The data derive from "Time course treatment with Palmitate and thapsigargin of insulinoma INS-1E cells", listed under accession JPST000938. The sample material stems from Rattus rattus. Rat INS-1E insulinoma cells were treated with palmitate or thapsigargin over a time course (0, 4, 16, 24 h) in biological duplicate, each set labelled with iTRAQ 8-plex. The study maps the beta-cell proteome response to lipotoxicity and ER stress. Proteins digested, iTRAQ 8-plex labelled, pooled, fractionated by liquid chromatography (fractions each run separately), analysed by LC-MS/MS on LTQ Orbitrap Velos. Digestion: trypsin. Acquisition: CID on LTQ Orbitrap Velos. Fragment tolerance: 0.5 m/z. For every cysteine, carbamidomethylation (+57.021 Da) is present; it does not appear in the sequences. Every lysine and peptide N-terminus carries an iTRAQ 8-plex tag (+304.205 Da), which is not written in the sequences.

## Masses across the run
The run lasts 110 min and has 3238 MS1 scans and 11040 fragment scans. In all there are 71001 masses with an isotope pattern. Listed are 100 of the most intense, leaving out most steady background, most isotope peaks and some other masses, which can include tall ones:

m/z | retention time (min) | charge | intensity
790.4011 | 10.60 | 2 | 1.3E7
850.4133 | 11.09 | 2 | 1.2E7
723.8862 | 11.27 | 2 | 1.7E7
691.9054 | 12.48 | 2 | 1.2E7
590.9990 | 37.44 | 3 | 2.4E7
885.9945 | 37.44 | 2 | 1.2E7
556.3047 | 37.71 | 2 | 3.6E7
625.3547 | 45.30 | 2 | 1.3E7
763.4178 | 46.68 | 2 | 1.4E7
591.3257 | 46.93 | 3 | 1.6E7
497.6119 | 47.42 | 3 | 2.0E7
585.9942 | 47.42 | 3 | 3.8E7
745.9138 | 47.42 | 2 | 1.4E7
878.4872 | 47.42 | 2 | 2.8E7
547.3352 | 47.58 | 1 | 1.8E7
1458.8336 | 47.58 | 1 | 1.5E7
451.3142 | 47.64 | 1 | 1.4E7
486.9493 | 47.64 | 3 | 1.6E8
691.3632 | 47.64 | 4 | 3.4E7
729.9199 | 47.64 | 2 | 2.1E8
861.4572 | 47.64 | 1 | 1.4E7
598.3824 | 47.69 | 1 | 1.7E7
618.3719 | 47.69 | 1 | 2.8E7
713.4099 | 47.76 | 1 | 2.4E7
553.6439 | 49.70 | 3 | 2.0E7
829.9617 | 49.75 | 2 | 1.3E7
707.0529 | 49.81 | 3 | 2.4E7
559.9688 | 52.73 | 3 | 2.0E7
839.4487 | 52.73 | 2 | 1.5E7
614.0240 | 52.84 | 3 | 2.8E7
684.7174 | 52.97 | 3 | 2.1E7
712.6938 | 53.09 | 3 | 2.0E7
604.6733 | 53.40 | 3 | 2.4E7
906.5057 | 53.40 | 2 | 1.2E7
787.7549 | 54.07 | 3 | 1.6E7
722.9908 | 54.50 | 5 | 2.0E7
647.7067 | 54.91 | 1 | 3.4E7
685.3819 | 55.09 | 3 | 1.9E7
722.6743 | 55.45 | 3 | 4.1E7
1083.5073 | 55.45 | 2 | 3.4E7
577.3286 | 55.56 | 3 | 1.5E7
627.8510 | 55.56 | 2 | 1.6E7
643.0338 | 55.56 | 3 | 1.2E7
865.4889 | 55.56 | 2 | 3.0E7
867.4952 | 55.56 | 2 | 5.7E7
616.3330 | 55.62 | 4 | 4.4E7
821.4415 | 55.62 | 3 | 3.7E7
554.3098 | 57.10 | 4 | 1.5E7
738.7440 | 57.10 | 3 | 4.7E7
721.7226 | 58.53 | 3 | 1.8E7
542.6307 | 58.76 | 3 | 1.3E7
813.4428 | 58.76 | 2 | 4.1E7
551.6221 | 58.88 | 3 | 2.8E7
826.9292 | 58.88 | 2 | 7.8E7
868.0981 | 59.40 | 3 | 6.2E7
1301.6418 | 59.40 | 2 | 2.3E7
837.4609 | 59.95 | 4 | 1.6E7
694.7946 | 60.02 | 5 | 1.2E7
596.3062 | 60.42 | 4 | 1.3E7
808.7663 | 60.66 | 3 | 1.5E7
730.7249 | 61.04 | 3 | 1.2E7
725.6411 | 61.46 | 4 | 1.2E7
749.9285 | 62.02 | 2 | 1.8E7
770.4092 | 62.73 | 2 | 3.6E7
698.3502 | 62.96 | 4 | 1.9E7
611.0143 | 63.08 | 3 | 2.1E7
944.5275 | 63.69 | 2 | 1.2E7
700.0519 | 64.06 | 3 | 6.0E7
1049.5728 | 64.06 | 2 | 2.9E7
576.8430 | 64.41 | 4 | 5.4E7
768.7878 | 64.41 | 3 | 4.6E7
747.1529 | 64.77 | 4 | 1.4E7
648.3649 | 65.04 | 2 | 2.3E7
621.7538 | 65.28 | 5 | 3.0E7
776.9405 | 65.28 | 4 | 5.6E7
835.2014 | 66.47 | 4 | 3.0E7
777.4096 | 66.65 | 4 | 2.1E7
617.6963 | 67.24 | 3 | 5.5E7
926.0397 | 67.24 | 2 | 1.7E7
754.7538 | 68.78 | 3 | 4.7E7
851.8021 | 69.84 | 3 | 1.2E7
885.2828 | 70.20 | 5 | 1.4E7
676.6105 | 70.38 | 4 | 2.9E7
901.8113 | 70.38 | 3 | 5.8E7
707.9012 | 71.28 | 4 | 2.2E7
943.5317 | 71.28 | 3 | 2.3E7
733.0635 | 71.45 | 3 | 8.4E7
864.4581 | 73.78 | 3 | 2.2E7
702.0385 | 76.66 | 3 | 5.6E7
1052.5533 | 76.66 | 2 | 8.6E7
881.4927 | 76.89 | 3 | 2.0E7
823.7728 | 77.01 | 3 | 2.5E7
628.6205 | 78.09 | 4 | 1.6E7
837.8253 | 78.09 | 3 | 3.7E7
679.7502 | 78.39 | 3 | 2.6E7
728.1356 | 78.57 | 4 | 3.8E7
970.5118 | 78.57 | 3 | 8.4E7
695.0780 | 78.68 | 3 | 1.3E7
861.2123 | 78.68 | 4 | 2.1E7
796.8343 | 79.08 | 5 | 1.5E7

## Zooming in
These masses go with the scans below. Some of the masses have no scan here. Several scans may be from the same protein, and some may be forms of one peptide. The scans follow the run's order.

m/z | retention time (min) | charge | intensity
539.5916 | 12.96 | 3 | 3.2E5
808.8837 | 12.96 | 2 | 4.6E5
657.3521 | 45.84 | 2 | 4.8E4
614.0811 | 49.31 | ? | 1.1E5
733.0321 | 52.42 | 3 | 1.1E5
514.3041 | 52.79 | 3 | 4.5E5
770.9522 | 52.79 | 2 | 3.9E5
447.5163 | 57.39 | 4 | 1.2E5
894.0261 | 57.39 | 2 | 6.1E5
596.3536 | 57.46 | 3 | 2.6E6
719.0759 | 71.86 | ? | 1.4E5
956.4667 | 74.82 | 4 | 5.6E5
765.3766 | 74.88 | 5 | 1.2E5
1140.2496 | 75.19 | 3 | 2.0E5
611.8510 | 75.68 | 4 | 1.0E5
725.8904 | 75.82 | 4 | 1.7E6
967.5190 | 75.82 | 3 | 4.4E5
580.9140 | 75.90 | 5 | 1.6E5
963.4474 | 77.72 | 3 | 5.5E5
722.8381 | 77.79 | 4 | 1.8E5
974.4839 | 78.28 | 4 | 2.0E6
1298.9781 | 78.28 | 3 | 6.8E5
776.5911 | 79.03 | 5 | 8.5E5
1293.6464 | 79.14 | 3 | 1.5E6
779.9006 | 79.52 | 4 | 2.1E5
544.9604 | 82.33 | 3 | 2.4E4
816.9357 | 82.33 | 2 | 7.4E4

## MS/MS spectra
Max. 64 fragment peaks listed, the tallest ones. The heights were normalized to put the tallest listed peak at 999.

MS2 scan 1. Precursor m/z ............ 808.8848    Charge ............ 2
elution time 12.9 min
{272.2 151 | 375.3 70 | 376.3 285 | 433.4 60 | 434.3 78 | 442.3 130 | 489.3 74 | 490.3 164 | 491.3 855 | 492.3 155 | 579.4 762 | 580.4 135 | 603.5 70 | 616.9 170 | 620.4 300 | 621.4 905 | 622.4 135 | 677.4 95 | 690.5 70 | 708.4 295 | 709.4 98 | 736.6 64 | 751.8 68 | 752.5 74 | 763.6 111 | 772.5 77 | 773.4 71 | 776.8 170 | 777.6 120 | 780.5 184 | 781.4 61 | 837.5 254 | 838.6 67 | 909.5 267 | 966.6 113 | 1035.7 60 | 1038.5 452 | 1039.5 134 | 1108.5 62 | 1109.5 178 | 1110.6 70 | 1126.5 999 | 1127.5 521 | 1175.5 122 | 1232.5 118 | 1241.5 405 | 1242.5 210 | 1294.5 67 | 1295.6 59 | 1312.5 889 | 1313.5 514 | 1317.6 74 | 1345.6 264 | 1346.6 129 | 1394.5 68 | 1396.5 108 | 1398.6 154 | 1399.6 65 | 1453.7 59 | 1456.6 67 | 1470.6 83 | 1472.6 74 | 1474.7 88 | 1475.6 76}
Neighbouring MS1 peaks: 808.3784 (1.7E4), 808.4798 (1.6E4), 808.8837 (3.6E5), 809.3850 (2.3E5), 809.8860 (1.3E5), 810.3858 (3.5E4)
Fragment ions: 272.2 y2, 442.3 y4, 579.4 y5, 708.4 y6, 837.5 y7, 966.6 y8, 1126.5 y9, 1241.5 y10, 621.4 y10²⁺, 376.3 b1, 491.3 b2, 780.5 b4, 909.5 b5, 1038.5 b6, 1175.5 b7, 1232.5 b8, 616.9 b8²⁺, 1345.6 b9, 690.5 y6-H2O, 1108.5 y9-H2O, 1109.5 y9-NH3, 752.5 a4, 1317.6 a9, 492.3 b2 13C, 580.4 y5 13C, 709.4 y6 13C, 781.4 b4 13C, 838.6 y7 13C, 1039.5 b6 13C, 1110.6 y9-NH3 13C, 1127.5 y9 13C, 1242.5 y10 13C, 1346.6 b9 13C
Possible sequences: {"ADCEEEHGIPR": "near certain"}

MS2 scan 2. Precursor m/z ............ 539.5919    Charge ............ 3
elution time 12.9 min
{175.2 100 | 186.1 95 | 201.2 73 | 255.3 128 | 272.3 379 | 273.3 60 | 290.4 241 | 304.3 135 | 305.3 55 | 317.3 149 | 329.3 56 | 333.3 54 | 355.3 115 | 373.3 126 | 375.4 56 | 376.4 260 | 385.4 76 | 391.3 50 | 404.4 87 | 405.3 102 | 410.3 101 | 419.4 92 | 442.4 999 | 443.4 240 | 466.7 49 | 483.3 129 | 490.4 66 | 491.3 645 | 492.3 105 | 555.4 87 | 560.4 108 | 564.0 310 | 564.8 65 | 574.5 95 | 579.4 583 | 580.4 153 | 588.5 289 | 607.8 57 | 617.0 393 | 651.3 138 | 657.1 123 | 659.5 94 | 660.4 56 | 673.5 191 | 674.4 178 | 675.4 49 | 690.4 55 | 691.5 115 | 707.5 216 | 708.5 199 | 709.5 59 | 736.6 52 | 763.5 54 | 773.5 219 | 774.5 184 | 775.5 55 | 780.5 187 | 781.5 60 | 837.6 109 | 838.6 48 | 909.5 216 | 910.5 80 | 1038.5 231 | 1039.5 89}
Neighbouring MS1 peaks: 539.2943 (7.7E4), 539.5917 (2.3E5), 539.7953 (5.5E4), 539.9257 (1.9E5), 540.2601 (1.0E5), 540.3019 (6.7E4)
Same neutral mass as scan 1, at another charge and at about the same time. Recurring here: that scan's b4, b5, b6, b8²⁺, y2, y4, y5 and y7.
Fragment ions: 175.2 y1, 272.3 y2, 385.4 y3, 442.4 y4, 579.4 y5, 290.4 y5²⁺, 837.6 y7, 419.4 y7²⁺, 564.0 y9²⁺, 376.4 b1, 491.3 b2, 651.3 b3, 780.5 b4, 909.5 b5, 1038.5 b6, 588.5 b7²⁺, 617.0 b8²⁺, 673.5 b9²⁺, 255.3 y2-NH3, 690.4 y6-H2O, 410.3 y7-H2O²⁺, 443.4 y4 13C, 492.3 b2 13C, 580.4 y5 13C, 781.5 b4 13C, 838.6 y7 13C, 910.5 b5 13C, 1039.5 b6 13C
Possible sequences: {"ADCEEEHGIPR": "near certain"}

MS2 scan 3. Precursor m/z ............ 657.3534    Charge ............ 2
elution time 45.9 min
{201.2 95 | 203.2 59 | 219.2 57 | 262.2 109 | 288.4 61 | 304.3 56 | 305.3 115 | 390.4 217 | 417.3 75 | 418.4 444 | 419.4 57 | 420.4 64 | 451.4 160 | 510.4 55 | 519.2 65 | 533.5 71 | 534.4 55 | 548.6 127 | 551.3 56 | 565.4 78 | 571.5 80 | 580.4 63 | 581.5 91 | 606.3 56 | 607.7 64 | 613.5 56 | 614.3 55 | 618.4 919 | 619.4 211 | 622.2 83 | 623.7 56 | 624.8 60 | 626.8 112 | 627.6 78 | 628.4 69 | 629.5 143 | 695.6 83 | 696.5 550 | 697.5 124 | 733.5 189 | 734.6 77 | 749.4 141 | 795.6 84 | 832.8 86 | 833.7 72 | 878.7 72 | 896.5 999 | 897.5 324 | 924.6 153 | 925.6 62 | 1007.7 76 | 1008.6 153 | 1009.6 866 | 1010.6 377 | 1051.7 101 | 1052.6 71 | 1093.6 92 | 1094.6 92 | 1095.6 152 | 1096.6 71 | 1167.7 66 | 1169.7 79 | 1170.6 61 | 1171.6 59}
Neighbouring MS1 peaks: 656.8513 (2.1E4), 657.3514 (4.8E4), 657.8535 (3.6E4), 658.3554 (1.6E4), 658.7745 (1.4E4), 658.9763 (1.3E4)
Fragment ions: 262.2 y2, 618.4 y5, 733.5 y6, 896.5 y7, 418.4 b1, 581.5 b2, 696.5 b3, 795.6 b4, 924.6 b5, 1052.6 b6, 390.4 a1 or y3, 419.4 b1 13C, 619.4 y5 13C, 697.5 b3 13C, 734.6 y6 13C, 897.5 y7 13C, 925.6 b5 13C
Possible sequences: {"IYDVEQSR": "near certain"}

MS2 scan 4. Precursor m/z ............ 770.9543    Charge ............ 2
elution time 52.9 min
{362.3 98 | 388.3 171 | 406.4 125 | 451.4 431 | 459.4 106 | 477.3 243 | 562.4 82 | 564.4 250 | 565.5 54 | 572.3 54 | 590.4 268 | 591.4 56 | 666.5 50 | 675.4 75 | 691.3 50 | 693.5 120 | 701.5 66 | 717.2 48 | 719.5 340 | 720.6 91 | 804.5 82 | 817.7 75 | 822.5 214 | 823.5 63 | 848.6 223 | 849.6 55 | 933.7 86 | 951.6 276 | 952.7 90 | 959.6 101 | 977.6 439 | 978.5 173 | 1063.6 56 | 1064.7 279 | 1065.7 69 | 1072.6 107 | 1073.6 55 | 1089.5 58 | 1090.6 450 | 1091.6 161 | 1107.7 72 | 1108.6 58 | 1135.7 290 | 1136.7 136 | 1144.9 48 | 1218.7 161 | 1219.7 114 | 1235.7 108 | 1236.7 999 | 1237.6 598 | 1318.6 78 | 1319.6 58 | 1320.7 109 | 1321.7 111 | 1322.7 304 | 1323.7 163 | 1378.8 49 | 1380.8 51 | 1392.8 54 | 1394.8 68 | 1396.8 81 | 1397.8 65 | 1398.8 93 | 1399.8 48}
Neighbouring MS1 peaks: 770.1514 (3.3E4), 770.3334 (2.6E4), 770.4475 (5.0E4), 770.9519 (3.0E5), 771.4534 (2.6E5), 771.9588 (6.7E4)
Fragment ions: 451.4 y1, 564.4 y2, 693.5 y3, 822.5 y4, 951.6 y5, 1064.7 y6, 1135.7 y7, 406.4 b1, 477.3 b2, 590.4 b3, 719.5 b4, 848.6 b5, 977.6 b6, 1090.6 b7, 675.4 y3-H2O, 804.5 y4-H2O, 459.4 b2-H2O, 572.3 b3-H2O, 701.5 b4-H2O, 959.6 b6-H2O, 1072.6 b7-H2O, 562.4 a3, 565.5 y2 13C, 591.4 b3 13C, 720.6 b4 13C, 823.5 y4 13C, 849.6 b5 13C, 952.7 y5 13C, 978.5 b6 13C, 1065.7 y6 13C, 1073.6 b7-H2O 13C, 1091.6 b7 13C, 1136.7 y7 13C
Possible sequences: {"TALEEEIK": "near certain"}

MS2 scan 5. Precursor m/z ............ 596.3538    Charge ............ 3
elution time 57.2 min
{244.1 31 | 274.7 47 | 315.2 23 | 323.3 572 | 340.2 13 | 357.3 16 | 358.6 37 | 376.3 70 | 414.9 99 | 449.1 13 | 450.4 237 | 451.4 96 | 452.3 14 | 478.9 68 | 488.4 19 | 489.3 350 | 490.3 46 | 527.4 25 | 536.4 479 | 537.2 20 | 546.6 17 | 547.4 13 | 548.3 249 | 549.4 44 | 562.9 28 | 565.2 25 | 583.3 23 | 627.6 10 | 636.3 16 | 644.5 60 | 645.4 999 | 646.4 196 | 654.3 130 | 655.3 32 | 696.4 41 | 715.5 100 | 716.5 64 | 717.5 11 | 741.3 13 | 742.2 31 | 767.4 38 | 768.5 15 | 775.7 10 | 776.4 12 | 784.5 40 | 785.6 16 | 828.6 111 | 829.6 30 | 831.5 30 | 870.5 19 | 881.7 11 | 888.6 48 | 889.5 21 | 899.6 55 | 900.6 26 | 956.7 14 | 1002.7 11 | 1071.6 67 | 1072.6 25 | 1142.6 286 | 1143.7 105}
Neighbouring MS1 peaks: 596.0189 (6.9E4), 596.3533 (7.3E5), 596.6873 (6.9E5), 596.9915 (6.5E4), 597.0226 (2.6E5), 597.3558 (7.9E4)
Fragment ions: 451.4 y1, 548.3 y2, 274.7 y2²⁺, 645.4 y3, 323.3 y3²⁺, 831.5 y5, 888.6 y6, 376.3 b1, 489.3 b2, 715.5 b4, 828.6 b5, 414.9 b5²⁺, 899.6 b6, 450.4 b6²⁺, 478.9 b7²⁺, 1071.6 b8, 536.4 b8²⁺, 1142.6 b9, 527.4 b8-H2O²⁺, 562.9 b9-H2O²⁺, 452.3 y1 13C, 490.3 b2 13C, 549.4 y2 13C, 646.4 y3 13C, 829.6 b5 13C, 889.5 y6 13C, 900.6 b6 13C, 1143.7 b9 13C
Possible sequences: {"ALPELAGDAPPK": "near certain"}

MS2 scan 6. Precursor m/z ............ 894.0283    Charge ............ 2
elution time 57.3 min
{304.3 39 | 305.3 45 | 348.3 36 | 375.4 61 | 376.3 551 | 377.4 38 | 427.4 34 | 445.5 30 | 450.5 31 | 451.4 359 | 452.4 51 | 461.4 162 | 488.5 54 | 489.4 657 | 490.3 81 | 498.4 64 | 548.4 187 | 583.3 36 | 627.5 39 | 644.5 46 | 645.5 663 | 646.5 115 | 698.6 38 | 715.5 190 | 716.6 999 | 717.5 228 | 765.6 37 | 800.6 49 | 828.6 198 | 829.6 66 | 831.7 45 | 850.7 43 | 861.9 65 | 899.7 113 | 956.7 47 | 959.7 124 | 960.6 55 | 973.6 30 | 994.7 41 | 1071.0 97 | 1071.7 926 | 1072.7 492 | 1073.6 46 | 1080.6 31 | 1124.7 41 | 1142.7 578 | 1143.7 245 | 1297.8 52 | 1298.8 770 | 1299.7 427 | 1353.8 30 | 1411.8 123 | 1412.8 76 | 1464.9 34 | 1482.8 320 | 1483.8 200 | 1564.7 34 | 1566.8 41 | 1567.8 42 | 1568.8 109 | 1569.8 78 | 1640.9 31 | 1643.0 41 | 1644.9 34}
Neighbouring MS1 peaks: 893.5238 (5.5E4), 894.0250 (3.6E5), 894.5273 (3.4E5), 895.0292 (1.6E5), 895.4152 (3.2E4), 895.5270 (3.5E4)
Same neutral mass as scan 5, in a different charge state and at about the same time. Shared peaks include that scan's b5, b6, b8, b9, y1, y2, y3 and y5.
Fragment ions: 451.4 y1, 548.4 y2, 645.5 y3, 716.6 y4, 831.7 y5, 959.7 y7, 1072.7 y8, 1298.8 y10, 1411.8 y11, 376.3 b1, 489.4 b2, 715.5 b4, 828.6 b5, 899.7 b6, 956.7 b7, 1071.7 b8, 1142.7 b9, 627.5 y3-H2O, 1124.7 b9-H2O, 348.3 a1, 461.4 a2, 800.6 a5, 377.4 b1 13C, 452.4 y1 13C, 490.3 b2 13C, 646.5 y3 13C, 717.5 y4 13C, 829.6 b5 13C, 960.6 y7 13C, 1073.6 y8 13C, 1143.7 b9 13C, 1299.7 y10 13C, 1412.8 y11 13C
Possible sequences: {"ALPELAGDAPPK": "near certain"}

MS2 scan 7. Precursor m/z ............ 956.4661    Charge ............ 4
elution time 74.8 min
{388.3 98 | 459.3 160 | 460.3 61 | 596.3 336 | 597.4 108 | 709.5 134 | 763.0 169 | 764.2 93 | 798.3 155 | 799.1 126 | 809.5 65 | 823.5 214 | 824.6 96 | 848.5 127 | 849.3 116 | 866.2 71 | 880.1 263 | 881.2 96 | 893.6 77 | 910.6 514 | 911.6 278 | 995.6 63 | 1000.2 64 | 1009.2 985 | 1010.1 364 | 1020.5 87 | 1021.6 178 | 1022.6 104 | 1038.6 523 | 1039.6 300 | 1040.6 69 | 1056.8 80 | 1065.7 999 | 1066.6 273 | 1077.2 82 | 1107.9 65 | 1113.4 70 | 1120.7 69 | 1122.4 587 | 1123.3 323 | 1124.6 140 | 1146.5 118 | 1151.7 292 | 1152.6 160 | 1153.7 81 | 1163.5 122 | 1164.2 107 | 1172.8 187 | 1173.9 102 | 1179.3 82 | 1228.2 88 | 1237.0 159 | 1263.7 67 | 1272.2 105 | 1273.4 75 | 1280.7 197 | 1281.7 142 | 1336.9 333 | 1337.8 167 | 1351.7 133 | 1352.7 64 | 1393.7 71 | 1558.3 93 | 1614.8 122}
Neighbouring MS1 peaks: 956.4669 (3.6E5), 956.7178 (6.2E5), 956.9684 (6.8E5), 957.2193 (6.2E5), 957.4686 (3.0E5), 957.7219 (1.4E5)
Fragment ions: 388.3 y3, 459.3 y4, 596.3 y5, 709.5 y6, 823.5 y7, 910.6 y8, 1038.6 y9, 1151.7 y10, 1280.7 y11, 1351.7 y12, 995.6 b6, 1124.6 b7, 763.0 b10²⁺, 798.3 b11²⁺, 880.1 b12²⁺, 1009.2 b14²⁺, 1065.7 b15²⁺, 1172.8 b17²⁺, 1237.0 b18²⁺, 1272.2 b19²⁺, 1336.9 b20²⁺, 1614.8 b25²⁺, 1179.3 b28³⁺, 893.6 y8-NH3, 1020.5 y9-H2O, 1021.6 y9-NH3, 848.5 b5-H2O, 1122.4 b16²⁺ or b26³⁺, 460.3 y4 13C, 597.4 y5 13C, 824.6 y7 13C, 911.6 y8 13C, 1022.6 y9-NH3 13C, 1039.6 y9 13C, 1152.6 y10 13C, 1281.7 y11 13C, 1352.7 y12 13C
Possible sequences: {"NSCISEEERDAYEELLTQAEIQSNIHAVNR": "near certain"}

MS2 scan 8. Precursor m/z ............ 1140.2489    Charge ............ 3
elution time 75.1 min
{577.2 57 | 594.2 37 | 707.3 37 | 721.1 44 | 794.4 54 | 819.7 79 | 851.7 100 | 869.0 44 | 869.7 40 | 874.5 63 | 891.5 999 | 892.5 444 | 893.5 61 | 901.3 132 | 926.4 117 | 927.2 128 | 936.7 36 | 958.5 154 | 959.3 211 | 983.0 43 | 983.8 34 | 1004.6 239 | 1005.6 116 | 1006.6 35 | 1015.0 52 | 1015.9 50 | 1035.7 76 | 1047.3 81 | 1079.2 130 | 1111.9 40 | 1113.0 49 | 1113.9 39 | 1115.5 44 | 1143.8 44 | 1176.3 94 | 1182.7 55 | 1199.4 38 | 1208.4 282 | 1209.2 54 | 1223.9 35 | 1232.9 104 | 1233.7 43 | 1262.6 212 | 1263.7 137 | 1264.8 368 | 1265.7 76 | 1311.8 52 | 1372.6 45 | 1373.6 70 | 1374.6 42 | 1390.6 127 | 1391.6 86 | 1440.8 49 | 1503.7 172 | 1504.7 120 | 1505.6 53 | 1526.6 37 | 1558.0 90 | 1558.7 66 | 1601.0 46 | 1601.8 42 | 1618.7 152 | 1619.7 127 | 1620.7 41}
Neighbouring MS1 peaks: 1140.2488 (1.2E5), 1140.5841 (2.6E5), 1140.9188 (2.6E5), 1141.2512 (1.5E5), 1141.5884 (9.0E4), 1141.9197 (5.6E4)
Fragment ions: 594.2 y4, 707.3 y5, 891.5 y7, 1004.6 y8, 1262.6 y10, 1390.6 y11, 1503.7 y12, 1618.7 y13, 1035.7 b4, 1182.7 b5, 1311.8 b6, 1440.8 b7, 721.1 b7²⁺, 851.7 b9²⁺, 901.3 b10²⁺, 958.5 b11²⁺, 1015.0 b12²⁺, 1079.2 b13²⁺, 1208.4 b15²⁺, 1264.8 b16²⁺, 577.2 y4-NH3, 874.5 y7-NH3, 1115.5 y9-H2O, 1372.6 y11-H2O, 1373.6 y11-NH3, 892.5 y7 13C, 1005.6 y8 13C, 1263.7 y10 13C, 1374.6 y11-NH3 13C, 1391.6 y11 13C, 1504.7 y12 13C, 1619.7 y13 13C
Possible sequences: {"AQKVFEEM(+15.99)NVDLQEELPSLW(+31.99)NSR": "very likely"}

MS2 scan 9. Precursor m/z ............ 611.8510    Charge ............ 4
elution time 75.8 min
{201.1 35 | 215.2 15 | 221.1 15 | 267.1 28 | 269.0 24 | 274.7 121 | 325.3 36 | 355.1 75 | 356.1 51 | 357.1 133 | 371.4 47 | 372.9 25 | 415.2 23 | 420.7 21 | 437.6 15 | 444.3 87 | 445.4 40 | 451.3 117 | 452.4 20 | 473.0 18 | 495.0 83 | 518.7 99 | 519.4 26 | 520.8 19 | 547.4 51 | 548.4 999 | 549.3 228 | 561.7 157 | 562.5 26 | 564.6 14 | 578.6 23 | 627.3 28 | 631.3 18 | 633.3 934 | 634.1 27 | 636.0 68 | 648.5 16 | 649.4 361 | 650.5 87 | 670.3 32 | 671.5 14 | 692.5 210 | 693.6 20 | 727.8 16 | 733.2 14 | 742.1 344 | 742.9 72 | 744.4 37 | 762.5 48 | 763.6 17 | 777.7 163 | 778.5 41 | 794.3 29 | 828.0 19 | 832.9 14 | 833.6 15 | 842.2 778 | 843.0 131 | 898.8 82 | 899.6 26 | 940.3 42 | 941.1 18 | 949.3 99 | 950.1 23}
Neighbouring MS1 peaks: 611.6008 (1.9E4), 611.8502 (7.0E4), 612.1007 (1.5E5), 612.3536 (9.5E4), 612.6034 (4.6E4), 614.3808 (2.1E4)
Fragment ions: 451.3 y1, 548.4 y2, 274.7 y2²⁺, 649.4 y3, 325.3 y3²⁺, 762.5 y4, 371.4 b4²⁺, 420.7 b5²⁺, 636.0 b9²⁺, 692.5 b10²⁺, 742.1 b11²⁺, 777.7 b12²⁺, 842.2 b13²⁺, 898.8 b14²⁺, 949.3 b15²⁺, 744.4 y4-H2O, 452.4 y1 13C, 549.3 y2 13C, 650.5 y3 13C, 763.6 y4 13C
Possible sequences: {"GLEHVTVDDLVAEITPK": "near certain"}

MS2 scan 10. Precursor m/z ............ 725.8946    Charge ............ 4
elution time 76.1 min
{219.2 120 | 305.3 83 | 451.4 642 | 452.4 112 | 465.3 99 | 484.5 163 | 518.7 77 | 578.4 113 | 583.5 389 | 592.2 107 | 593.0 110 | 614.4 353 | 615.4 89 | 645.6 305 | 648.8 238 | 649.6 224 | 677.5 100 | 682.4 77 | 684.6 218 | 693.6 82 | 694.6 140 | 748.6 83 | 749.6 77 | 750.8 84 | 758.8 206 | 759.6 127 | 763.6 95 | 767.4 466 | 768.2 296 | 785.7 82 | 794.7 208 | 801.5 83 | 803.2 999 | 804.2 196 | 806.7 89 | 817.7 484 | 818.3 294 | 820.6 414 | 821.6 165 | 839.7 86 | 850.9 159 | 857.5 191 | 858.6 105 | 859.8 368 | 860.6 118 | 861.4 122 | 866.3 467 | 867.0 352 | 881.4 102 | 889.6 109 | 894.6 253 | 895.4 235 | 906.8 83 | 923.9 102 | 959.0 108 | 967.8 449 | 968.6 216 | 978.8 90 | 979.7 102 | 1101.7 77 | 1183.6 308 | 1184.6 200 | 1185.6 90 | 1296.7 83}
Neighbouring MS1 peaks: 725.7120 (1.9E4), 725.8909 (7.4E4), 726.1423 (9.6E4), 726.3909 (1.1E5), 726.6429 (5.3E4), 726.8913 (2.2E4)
Fragment ions: 451.4 y1, 614.4 y2, 857.5 y4, 767.4 y7²⁺, 803.2 y8²⁺, 859.8 y9²⁺, 967.8 y11²⁺, 465.3 b1, 578.4 b2, 820.6 b4, 1183.6 b7, 1296.7 b8, 648.8 b8²⁺, 684.6 b9²⁺, 806.7 b11²⁺, 645.6 y11³⁺ or y5²⁺, 452.4 y1 13C, 615.4 y2 13C, 821.6 b4 13C, 858.6 y4 13C, 1184.6 b7 13C
Possible sequences: {"CLELFSELAEDKENYK": "near certain"}

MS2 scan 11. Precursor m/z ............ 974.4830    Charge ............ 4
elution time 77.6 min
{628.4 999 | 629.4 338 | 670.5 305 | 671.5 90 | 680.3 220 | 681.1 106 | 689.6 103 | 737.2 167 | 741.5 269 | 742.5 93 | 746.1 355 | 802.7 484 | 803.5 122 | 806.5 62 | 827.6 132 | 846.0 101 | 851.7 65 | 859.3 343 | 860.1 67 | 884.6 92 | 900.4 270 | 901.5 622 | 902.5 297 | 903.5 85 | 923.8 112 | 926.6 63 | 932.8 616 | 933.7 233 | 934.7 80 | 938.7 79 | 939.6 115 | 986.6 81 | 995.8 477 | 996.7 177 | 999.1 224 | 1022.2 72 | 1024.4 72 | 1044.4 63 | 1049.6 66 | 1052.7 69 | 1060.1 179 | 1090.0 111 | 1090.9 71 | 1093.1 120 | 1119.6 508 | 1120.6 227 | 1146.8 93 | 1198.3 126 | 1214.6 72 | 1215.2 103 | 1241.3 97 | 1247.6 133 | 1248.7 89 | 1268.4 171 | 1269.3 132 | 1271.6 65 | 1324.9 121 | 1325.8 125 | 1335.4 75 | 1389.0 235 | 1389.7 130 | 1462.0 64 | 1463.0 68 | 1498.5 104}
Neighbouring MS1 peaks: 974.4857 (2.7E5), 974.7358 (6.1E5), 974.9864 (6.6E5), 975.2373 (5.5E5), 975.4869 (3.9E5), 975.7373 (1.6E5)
Fragment ions: 628.4 y5, 741.5 y6, 901.5 y7, 1119.6 y9, 1247.6 y10, 851.7 y14²⁺, 900.4 y15²⁺, 1090.0 y18²⁺, 1146.8 y19²⁺, 670.5 b3, 689.6 b10²⁺, 746.1 b11²⁺, 802.7 b12²⁺, 859.3 b13²⁺, 1268.4 b20²⁺, 1324.9 b21²⁺, 1389.0 b22²⁺, 629.4 y5 13C, 671.5 b3 13C, 742.5 y6 13C, 902.5 y7 13C, 1120.6 y9 13C, 1248.7 y10 13C
Possible sequences: {"DHLPPPGEETLILM(+31.99)CGPPPM(+15.99)IQFACLPNLER": "long shot"}

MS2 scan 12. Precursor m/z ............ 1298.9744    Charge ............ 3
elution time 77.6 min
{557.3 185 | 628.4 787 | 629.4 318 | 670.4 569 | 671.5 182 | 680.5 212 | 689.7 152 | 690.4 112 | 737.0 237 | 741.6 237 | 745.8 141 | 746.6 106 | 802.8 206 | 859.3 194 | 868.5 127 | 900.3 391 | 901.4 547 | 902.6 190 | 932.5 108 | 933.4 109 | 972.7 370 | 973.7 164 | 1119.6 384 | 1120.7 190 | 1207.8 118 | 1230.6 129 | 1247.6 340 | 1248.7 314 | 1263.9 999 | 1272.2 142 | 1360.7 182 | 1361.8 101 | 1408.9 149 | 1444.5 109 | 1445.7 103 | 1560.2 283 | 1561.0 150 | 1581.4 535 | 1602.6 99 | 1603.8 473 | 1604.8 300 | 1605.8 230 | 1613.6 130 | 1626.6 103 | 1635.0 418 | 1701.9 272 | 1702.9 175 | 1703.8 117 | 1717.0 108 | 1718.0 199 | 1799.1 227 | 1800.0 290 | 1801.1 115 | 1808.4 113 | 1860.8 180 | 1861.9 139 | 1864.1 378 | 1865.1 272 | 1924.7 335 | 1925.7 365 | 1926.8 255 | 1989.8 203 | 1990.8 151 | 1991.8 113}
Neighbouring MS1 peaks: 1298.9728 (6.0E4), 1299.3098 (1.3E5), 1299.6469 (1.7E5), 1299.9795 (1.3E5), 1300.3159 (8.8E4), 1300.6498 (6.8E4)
Fragment ions: 628.4 y5, 741.6 y6, 901.4 y7, 972.7 y8, 1119.6 y9, 1247.6 y10, 1360.7 y11, 1701.9 y14, 1799.1 y15, 900.3 y15²⁺, 1613.6 y28²⁺, 557.3 b2, 670.4 b3, 689.7 b10²⁺, 745.8 b11²⁺, 1603.8 b12, 1717.0 b13, 859.3 b13²⁺, 1860.8 b30²⁺, 1230.6 y10-NH3, 629.4 y5 13C, 671.5 b3 13C, 902.6 y7 13C, 973.7 y8 13C, 1120.7 y9 13C, 1248.7 y10 13C, 1361.8 y11 13C, 1702.9 y14 13C, 1800.0 y15 13C
Possible sequences: {"DHLPPPGEETLILM(+31.99)CGPPPM(+15.99)IQFACLPNLER": "likely", "DHLPPPGEETLILM(+31.99)CGPPP(+15.99)MIQFACLPNLER": "long shot"}

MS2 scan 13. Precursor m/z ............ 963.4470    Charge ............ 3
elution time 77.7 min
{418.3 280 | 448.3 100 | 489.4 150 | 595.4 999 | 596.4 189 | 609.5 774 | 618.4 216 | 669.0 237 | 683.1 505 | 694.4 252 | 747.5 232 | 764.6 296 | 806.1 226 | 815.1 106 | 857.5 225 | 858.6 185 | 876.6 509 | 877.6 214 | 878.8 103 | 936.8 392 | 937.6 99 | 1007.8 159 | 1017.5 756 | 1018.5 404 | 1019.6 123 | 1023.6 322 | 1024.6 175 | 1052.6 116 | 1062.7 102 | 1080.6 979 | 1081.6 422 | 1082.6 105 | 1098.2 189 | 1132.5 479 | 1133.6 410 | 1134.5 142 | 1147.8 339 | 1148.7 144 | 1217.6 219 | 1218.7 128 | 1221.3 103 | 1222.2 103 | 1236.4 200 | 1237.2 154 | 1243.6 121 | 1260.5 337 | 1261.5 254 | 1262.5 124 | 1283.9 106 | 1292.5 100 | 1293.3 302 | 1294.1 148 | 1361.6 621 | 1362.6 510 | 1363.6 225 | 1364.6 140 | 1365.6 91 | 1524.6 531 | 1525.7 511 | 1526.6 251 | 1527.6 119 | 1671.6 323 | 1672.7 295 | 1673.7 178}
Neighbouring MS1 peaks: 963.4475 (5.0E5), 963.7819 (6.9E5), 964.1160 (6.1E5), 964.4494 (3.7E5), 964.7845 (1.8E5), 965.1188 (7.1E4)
Fragment ions: 448.3 y3, 595.4 y4, 694.4 y5, 857.5 y6, 1017.5 y7, 1132.5 y8, 1260.5 y9, 1361.6 y10, 1524.6 y11, 1236.4 y19²⁺, 418.3 b1, 489.4 b2, 618.4 b3, 747.5 b4, 876.6 b5, 1023.6 b6, 1080.6 b7, 1217.6 b8, 609.5 b8²⁺, 683.1 b9²⁺, 764.6 b10²⁺, 815.1 b11²⁺, 878.8 b12²⁺, 936.8 b13²⁺, 1098.2 b15²⁺, 1147.8 b16²⁺, 1221.3 b17²⁺, 1243.6 y9-NH3, 806.1 b11-H2O²⁺, 1052.6 a7, 596.4 y4 13C, 877.6 b5 13C, 1018.5 y7 13C, 1024.6 b6 13C, 1081.6 b7 13C, 1133.6 y8 13C, 1218.7 b8 13C, 1261.5 y9 13C, 1362.6 y10 13C, 1525.7 y11 13C
Possible sequences: {"LAEEEFGHFYTQDCYVFLCR": "near certain"}

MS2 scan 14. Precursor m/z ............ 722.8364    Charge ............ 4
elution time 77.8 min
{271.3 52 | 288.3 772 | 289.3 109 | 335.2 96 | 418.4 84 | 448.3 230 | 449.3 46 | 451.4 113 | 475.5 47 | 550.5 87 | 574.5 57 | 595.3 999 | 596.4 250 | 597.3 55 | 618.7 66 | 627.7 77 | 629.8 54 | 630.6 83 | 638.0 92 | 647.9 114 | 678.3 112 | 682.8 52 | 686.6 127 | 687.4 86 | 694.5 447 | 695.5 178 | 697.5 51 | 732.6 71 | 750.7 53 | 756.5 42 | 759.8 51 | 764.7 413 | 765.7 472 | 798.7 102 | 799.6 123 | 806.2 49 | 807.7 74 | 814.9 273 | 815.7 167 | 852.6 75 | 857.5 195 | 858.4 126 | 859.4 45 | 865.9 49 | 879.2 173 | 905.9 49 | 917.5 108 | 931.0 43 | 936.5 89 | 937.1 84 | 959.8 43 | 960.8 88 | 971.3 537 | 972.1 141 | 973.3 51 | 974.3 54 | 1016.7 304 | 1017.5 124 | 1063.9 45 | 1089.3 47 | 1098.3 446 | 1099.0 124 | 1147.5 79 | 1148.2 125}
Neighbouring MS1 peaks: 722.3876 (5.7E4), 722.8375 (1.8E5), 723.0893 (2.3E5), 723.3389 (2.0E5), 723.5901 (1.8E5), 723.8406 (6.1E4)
The same neutral mass as scan 13, at another charge and at about the same time. The peaks in common include that scan's b13²⁺, b15²⁺, b16²⁺, y3, y4, y5, y6 and y7.
Fragment ions: 335.2 y2, 448.3 y3, 595.3 y4, 694.5 y5, 857.5 y6, 1017.5 y7, 418.4 b1, 682.8 b9²⁺, 764.7 b10²⁺, 814.9 b11²⁺, 879.2 b12²⁺, 936.5 b13²⁺, 1016.7 b14²⁺, 1098.3 b15²⁺, 1147.5 b16²⁺, 449.3 y3 13C, 596.4 y4 13C, 695.5 y5 13C, 858.4 y6 13C
Possible sequences: {"LAEEEFGHFYTQDCYVFLCR": "near certain"}

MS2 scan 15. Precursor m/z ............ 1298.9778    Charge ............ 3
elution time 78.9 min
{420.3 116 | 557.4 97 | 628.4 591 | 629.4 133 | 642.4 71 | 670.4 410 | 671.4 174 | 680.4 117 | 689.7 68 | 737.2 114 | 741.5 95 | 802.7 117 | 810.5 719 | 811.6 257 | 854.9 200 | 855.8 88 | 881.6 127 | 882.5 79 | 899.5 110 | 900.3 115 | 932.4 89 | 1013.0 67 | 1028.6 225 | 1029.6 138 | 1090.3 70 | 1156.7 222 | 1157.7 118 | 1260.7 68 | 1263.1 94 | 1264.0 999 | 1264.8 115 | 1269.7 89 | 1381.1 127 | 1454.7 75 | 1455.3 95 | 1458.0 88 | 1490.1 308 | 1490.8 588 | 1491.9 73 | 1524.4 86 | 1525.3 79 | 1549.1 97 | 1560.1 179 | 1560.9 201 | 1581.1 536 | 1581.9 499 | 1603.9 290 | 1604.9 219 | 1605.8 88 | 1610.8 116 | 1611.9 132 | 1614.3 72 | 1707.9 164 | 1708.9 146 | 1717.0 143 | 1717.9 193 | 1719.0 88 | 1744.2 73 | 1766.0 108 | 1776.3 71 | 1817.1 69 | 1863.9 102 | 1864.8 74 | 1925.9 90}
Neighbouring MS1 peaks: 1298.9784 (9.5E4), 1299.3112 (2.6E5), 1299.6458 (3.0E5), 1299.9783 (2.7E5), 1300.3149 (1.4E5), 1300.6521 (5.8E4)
Fragment ions: 628.4 y5, 741.5 y6, 1717.9 y14, 1090.3 y18²⁺, 420.3 b1, 557.4 b2, 670.4 b3, 689.7 b10²⁺, 1490.8 b11, 1603.9 b12, 802.7 b12²⁺, 1717.0 b13, 1863.9 b14, 932.4 b14²⁺, 642.4 a3, 629.4 y5 13C, 671.4 b3 13C, 1491.9 b11 13C, 1604.9 b12 13C, 1719.0 y14 13C, 1864.8 b14 13C
Possible sequences: {"DHLPPPGEETLILM(+15.99)CGPPPM(+31.99)IQFACLPNLER": "long shot"}

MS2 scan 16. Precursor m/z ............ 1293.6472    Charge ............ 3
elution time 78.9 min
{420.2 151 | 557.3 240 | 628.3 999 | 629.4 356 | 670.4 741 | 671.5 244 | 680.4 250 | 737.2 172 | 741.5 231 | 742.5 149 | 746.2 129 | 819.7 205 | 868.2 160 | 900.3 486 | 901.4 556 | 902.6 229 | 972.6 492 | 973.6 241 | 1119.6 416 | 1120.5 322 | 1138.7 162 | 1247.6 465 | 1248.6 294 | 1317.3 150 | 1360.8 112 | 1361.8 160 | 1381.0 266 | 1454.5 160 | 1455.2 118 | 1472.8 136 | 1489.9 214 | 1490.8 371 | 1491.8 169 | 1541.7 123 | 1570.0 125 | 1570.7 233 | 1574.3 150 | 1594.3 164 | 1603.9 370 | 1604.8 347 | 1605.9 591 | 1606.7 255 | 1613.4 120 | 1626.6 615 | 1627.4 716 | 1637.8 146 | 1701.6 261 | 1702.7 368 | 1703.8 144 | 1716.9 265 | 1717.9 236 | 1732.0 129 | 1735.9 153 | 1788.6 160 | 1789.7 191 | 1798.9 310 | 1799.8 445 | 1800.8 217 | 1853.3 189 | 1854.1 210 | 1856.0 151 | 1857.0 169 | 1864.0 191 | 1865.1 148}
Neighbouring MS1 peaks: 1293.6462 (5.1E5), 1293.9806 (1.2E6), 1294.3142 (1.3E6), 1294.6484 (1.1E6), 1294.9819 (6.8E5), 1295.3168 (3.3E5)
Fragment ions: 628.3 y5, 741.5 y6, 901.4 y7, 972.6 y8, 1119.6 y9, 1247.6 y10, 1360.8 y11, 1604.8 y13, 1798.9 y15, 900.3 y15²⁺, 1856.0 y16, 1138.7 y19²⁺, 420.2 b1, 557.3 b2, 670.4 b3, 1490.8 b11, 746.2 b11²⁺, 1603.9 b12, 1716.9 b13, 1864.0 b14, 1381.0 b22²⁺, 1454.5 b23²⁺, 1489.9 b24²⁺, 1570.0 b25²⁺, 1626.6 b26²⁺, 1732.0 b28²⁺, 1788.6 b29²⁺, 1853.3 b30²⁺, 1472.8 b11-H2O, 629.4 y5 13C, 671.5 b3 13C, 902.6 y7 13C, 973.6 y8 13C, 1120.5 y9 13C, 1248.6 y10 13C, 1491.8 b11 13C, 1717.9 b13 13C, 1857.0 y16 13C, 1865.1 b14 13C
Possible sequences: {"DHLPPPGEETLILM(+15.99)CGPPPM(+15.99)IQFACLPNLER": "near certain"}

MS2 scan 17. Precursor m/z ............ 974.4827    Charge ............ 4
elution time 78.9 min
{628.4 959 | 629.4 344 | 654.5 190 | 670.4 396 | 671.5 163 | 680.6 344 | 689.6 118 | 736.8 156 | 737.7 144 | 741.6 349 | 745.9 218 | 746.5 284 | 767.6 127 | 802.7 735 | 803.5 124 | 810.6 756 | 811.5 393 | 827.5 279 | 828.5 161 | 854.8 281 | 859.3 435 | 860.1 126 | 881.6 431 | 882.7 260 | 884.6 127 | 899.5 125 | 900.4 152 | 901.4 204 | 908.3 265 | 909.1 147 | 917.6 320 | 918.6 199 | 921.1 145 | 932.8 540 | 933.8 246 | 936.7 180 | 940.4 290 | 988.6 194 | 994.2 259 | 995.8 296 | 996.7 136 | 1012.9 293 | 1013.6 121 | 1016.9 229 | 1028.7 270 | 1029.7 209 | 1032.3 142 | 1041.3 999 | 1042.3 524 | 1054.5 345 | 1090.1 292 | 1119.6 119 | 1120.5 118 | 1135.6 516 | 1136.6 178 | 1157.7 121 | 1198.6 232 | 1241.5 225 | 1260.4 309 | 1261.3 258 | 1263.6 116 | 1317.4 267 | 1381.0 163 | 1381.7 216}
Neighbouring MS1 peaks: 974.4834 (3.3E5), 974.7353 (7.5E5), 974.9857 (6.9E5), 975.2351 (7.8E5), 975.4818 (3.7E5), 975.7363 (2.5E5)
Against scan 16, this peptide measures about 15.98 Da heavier. Recurring here: that scan's b3, y5, y6, y7 and y9. Moved by the same mass, divided by the ion's charge: scan 16's y15²⁺ to 908.3.
Fragment ions: 628.4 y5, 741.6 y6, 901.4 y7, 1119.6 y9, 908.3 y15²⁺, 936.7 y16²⁺, 670.4 b3, 767.6 b4, 689.6 b10²⁺, 802.7 b12²⁺, 932.8 b14²⁺, 1012.9 b15²⁺, 1041.3 b16²⁺, 1032.3 b16-H2O²⁺, 859.3 b13²⁺ or y14²⁺, 629.4 y5 13C, 671.5 b3 13C
Possible sequences: {"DHLPPPGEETLILM(+15.99)CGPPPM(+31.99)IQFACLPNLER": "likely"}

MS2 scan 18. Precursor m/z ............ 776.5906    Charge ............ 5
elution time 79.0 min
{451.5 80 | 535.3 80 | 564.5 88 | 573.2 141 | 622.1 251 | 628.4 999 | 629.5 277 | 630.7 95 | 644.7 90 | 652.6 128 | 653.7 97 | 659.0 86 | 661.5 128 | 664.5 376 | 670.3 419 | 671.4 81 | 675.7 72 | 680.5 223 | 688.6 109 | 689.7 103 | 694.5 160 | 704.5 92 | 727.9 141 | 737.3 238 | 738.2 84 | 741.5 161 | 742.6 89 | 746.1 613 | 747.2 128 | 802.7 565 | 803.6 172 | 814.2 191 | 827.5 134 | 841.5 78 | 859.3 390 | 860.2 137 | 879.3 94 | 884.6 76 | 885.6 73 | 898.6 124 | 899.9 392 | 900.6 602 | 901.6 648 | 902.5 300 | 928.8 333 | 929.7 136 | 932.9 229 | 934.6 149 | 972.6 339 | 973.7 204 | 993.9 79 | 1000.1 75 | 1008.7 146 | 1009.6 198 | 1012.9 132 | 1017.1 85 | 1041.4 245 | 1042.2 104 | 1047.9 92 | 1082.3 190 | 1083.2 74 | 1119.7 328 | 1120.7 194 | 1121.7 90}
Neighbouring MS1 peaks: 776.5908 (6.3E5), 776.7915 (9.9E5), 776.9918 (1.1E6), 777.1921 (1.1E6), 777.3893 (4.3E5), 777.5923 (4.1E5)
Same neutral mass as scan 16, at another charge and at about the same time. Recurring here: that scan's b3, b11²⁺, y5, y6, y7, y8, y9 and y15²⁺.
Fragment ions: 628.4 y5, 741.5 y6, 901.6 y7, 451.5 y7²⁺, 972.6 y8, 1119.7 y9, 899.9 y15²⁺, 928.8 y16²⁺, 1008.7 y17²⁺, 1082.3 y18²⁺, 670.3 b3, 746.1 b11²⁺, 802.7 b12²⁺, 859.3 b13²⁺, 1012.9 b15²⁺, 1041.4 b16²⁺, 884.6 y7-NH3, 629.5 y5 13C, 671.4 b3 13C, 742.6 y6 13C, 902.5 y7 13C, 973.7 y8 13C, 1120.7 y9 13C
Possible sequences: {"DHLPPPGEETLILM(+15.99)CGPPPM(+15.99)IQFACLPNLER": "very likely"}

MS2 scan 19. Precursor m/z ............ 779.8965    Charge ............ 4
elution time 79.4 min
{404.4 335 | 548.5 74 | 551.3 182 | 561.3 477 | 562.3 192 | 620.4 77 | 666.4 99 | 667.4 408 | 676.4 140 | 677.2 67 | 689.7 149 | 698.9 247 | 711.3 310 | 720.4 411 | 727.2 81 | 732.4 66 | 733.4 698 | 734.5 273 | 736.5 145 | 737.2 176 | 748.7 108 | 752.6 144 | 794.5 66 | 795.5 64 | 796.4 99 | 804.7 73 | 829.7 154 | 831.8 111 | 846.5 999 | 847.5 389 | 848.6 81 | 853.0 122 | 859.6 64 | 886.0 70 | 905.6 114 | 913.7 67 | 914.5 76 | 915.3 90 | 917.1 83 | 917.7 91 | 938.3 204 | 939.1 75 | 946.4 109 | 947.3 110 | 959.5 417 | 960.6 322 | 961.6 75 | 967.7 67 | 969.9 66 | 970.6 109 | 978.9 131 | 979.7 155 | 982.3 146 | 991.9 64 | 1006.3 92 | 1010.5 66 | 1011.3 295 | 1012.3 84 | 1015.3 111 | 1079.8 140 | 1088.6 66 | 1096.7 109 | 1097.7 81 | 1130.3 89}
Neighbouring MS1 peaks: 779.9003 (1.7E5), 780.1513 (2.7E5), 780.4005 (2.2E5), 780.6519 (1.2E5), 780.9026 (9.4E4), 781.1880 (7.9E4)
Fragment ions: 561.3 y5, 676.4 y6, 733.4 y7, 846.5 y8, 1096.7 y10, 829.7 y12²⁺, 886.0 y13²⁺, 1015.3 y15²⁺, 1130.3 y17²⁺, 404.4 b1, 551.3 b2, 1088.6 b6, 1011.3 b11²⁺, 720.4 y16³⁺ or b12³⁺, 959.5 y9 or b5, 1079.8 y16²⁺ or b12²⁺, 562.3 y5 13C, 677.2 y6 13C, 734.5 y7 13C, 847.5 y8 13C, 1097.7 y10 13C
Possible sequences: {"VFCM(+15.99)TEEELKEHLLGDSAIDR": "near certain"}

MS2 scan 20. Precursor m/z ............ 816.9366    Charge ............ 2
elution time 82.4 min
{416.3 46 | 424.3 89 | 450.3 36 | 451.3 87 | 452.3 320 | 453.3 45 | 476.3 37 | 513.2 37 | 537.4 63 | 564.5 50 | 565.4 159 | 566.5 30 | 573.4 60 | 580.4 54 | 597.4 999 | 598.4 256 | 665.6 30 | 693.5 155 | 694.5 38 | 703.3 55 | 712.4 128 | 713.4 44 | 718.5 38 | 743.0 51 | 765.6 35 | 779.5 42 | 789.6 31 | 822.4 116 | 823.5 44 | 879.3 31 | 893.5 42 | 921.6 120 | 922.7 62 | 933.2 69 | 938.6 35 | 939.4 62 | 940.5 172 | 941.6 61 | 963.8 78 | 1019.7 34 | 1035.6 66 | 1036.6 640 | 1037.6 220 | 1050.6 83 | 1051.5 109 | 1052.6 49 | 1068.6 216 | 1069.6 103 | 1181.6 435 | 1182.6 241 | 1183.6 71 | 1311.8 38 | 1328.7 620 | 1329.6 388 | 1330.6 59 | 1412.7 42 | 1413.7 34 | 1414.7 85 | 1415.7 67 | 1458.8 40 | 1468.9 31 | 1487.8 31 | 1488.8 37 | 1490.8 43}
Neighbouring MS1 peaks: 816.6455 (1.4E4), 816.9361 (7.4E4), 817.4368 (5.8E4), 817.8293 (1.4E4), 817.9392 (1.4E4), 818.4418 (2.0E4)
Fragment ions: 450.3 y3, 597.4 y4, 712.4 y5, 940.5 y7, 1068.6 y8, 1181.6 y9, 452.3 b1, 565.4 b2, 693.5 b3, 822.4 b4, 921.6 b5, 1036.6 b6, 1183.6 b7, 1458.8 b9, 580.4 y4-NH3, 1050.6 y8-H2O, 1051.5 y8-NH3, 1019.7 b6-NH3, 424.3 a1, 537.4 a2, 665.6 a3, 453.3 b1 13C, 566.5 b2 13C, 598.4 y4 13C, 694.5 b3 13C, 713.4 y5 13C, 823.5 b4 13C, 922.7 b5 13C, 941.6 y7 13C, 1037.6 b6 13C, 1052.6 y8-NH3 13C, 1069.6 y8 13C, 1182.6 y9 13C
Possible sequences: {"FLQEVDFFQR": "near certain"}

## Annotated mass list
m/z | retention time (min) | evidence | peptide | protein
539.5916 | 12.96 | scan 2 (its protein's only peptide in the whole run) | ADCEEEHGIPR | Ppa2 (rests on one peptide)
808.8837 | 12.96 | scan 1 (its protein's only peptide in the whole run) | ADCEEEHGIPR | Ppa2 (rests on one peptide)
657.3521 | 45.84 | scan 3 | IYDVEQSR | Iqgap2
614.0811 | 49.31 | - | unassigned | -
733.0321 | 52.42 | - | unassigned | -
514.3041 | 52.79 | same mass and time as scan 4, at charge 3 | TALEEEIK | Iqgap2
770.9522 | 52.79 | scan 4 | TALEEEIK | Iqgap2
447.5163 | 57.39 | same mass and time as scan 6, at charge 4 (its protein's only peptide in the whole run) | ALPELAGDAPPK | Vps37c (rests on one peptide)
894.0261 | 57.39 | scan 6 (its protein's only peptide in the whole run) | ALPELAGDAPPK | Vps37c (rests on one peptide)
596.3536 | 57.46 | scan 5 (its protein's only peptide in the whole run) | ALPELAGDAPPK | Vps37c (rests on one peptide)
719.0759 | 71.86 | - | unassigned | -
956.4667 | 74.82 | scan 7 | NSCISEEERDAYEELLTQAEIQSNIHAVNR | Iqgap2
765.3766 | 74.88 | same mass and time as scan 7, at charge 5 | NSCISEEERDAYEELLTQAEIQSNIHAVNR | Iqgap2
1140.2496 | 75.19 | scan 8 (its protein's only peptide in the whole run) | AQKVFEEM(+15.99)NVDLQEELPSLW(+31.99)NSR | Bin1 (rests on one peptide)
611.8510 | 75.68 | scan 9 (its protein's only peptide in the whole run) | GLEHVTVDDLVAEITPK | Eny2 (rests on one peptide)
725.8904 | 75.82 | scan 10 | CLELFSELAEDKENYK | Hsp90ab1
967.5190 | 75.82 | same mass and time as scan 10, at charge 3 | CLELFSELAEDKENYK | Hsp90ab1
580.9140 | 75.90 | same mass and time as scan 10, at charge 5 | CLELFSELAEDKENYK | Hsp90ab1
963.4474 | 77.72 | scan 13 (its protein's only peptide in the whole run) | LAEEEFGHFYTQDCYVFLCR | Flii (rests on one peptide)
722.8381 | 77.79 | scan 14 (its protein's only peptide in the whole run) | LAEEEFGHFYTQDCYVFLCR | Flii (rests on one peptide)
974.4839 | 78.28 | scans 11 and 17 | DHLPPPGEETLILM(+15.99)CGPPPM(+31.99)IQFACLPNLER (uncertain) | Cyb5r3, if the peptide is right
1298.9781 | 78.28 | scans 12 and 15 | DHLPPPGEETLILM(+31.99)CGPPPM(+15.99)IQFACLPNLER (site uncertain) | Cyb5r3
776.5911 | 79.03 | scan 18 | DHLPPPGEETLILM(+15.99)CGPPPM(+15.99)IQFACLPNLER | Cyb5r3
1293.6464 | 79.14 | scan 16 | DHLPPPGEETLILM(+15.99)CGPPPM(+15.99)IQFACLPNLER | Cyb5r3
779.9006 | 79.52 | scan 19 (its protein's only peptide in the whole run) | VFCM(+15.99)TEEELKEHLLGDSAIDR | Setd3 (rests on one peptide)
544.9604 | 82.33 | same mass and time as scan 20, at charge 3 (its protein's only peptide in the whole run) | FLQEVDFFQR | Ints4 (rests on one peptide)
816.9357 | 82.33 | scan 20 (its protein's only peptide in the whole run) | FLQEVDFFQR | Ints4 (rests on one peptide)

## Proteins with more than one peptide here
- Scans 3, 4 and 7: 3 peptides of IQ motif containing GTPase activating protein 2 (Iqgap2, A0A8I6AM38, Rattus norvegicus). These scans cover residues 92-99, 274-303 and 941-948 of its 1575 residues.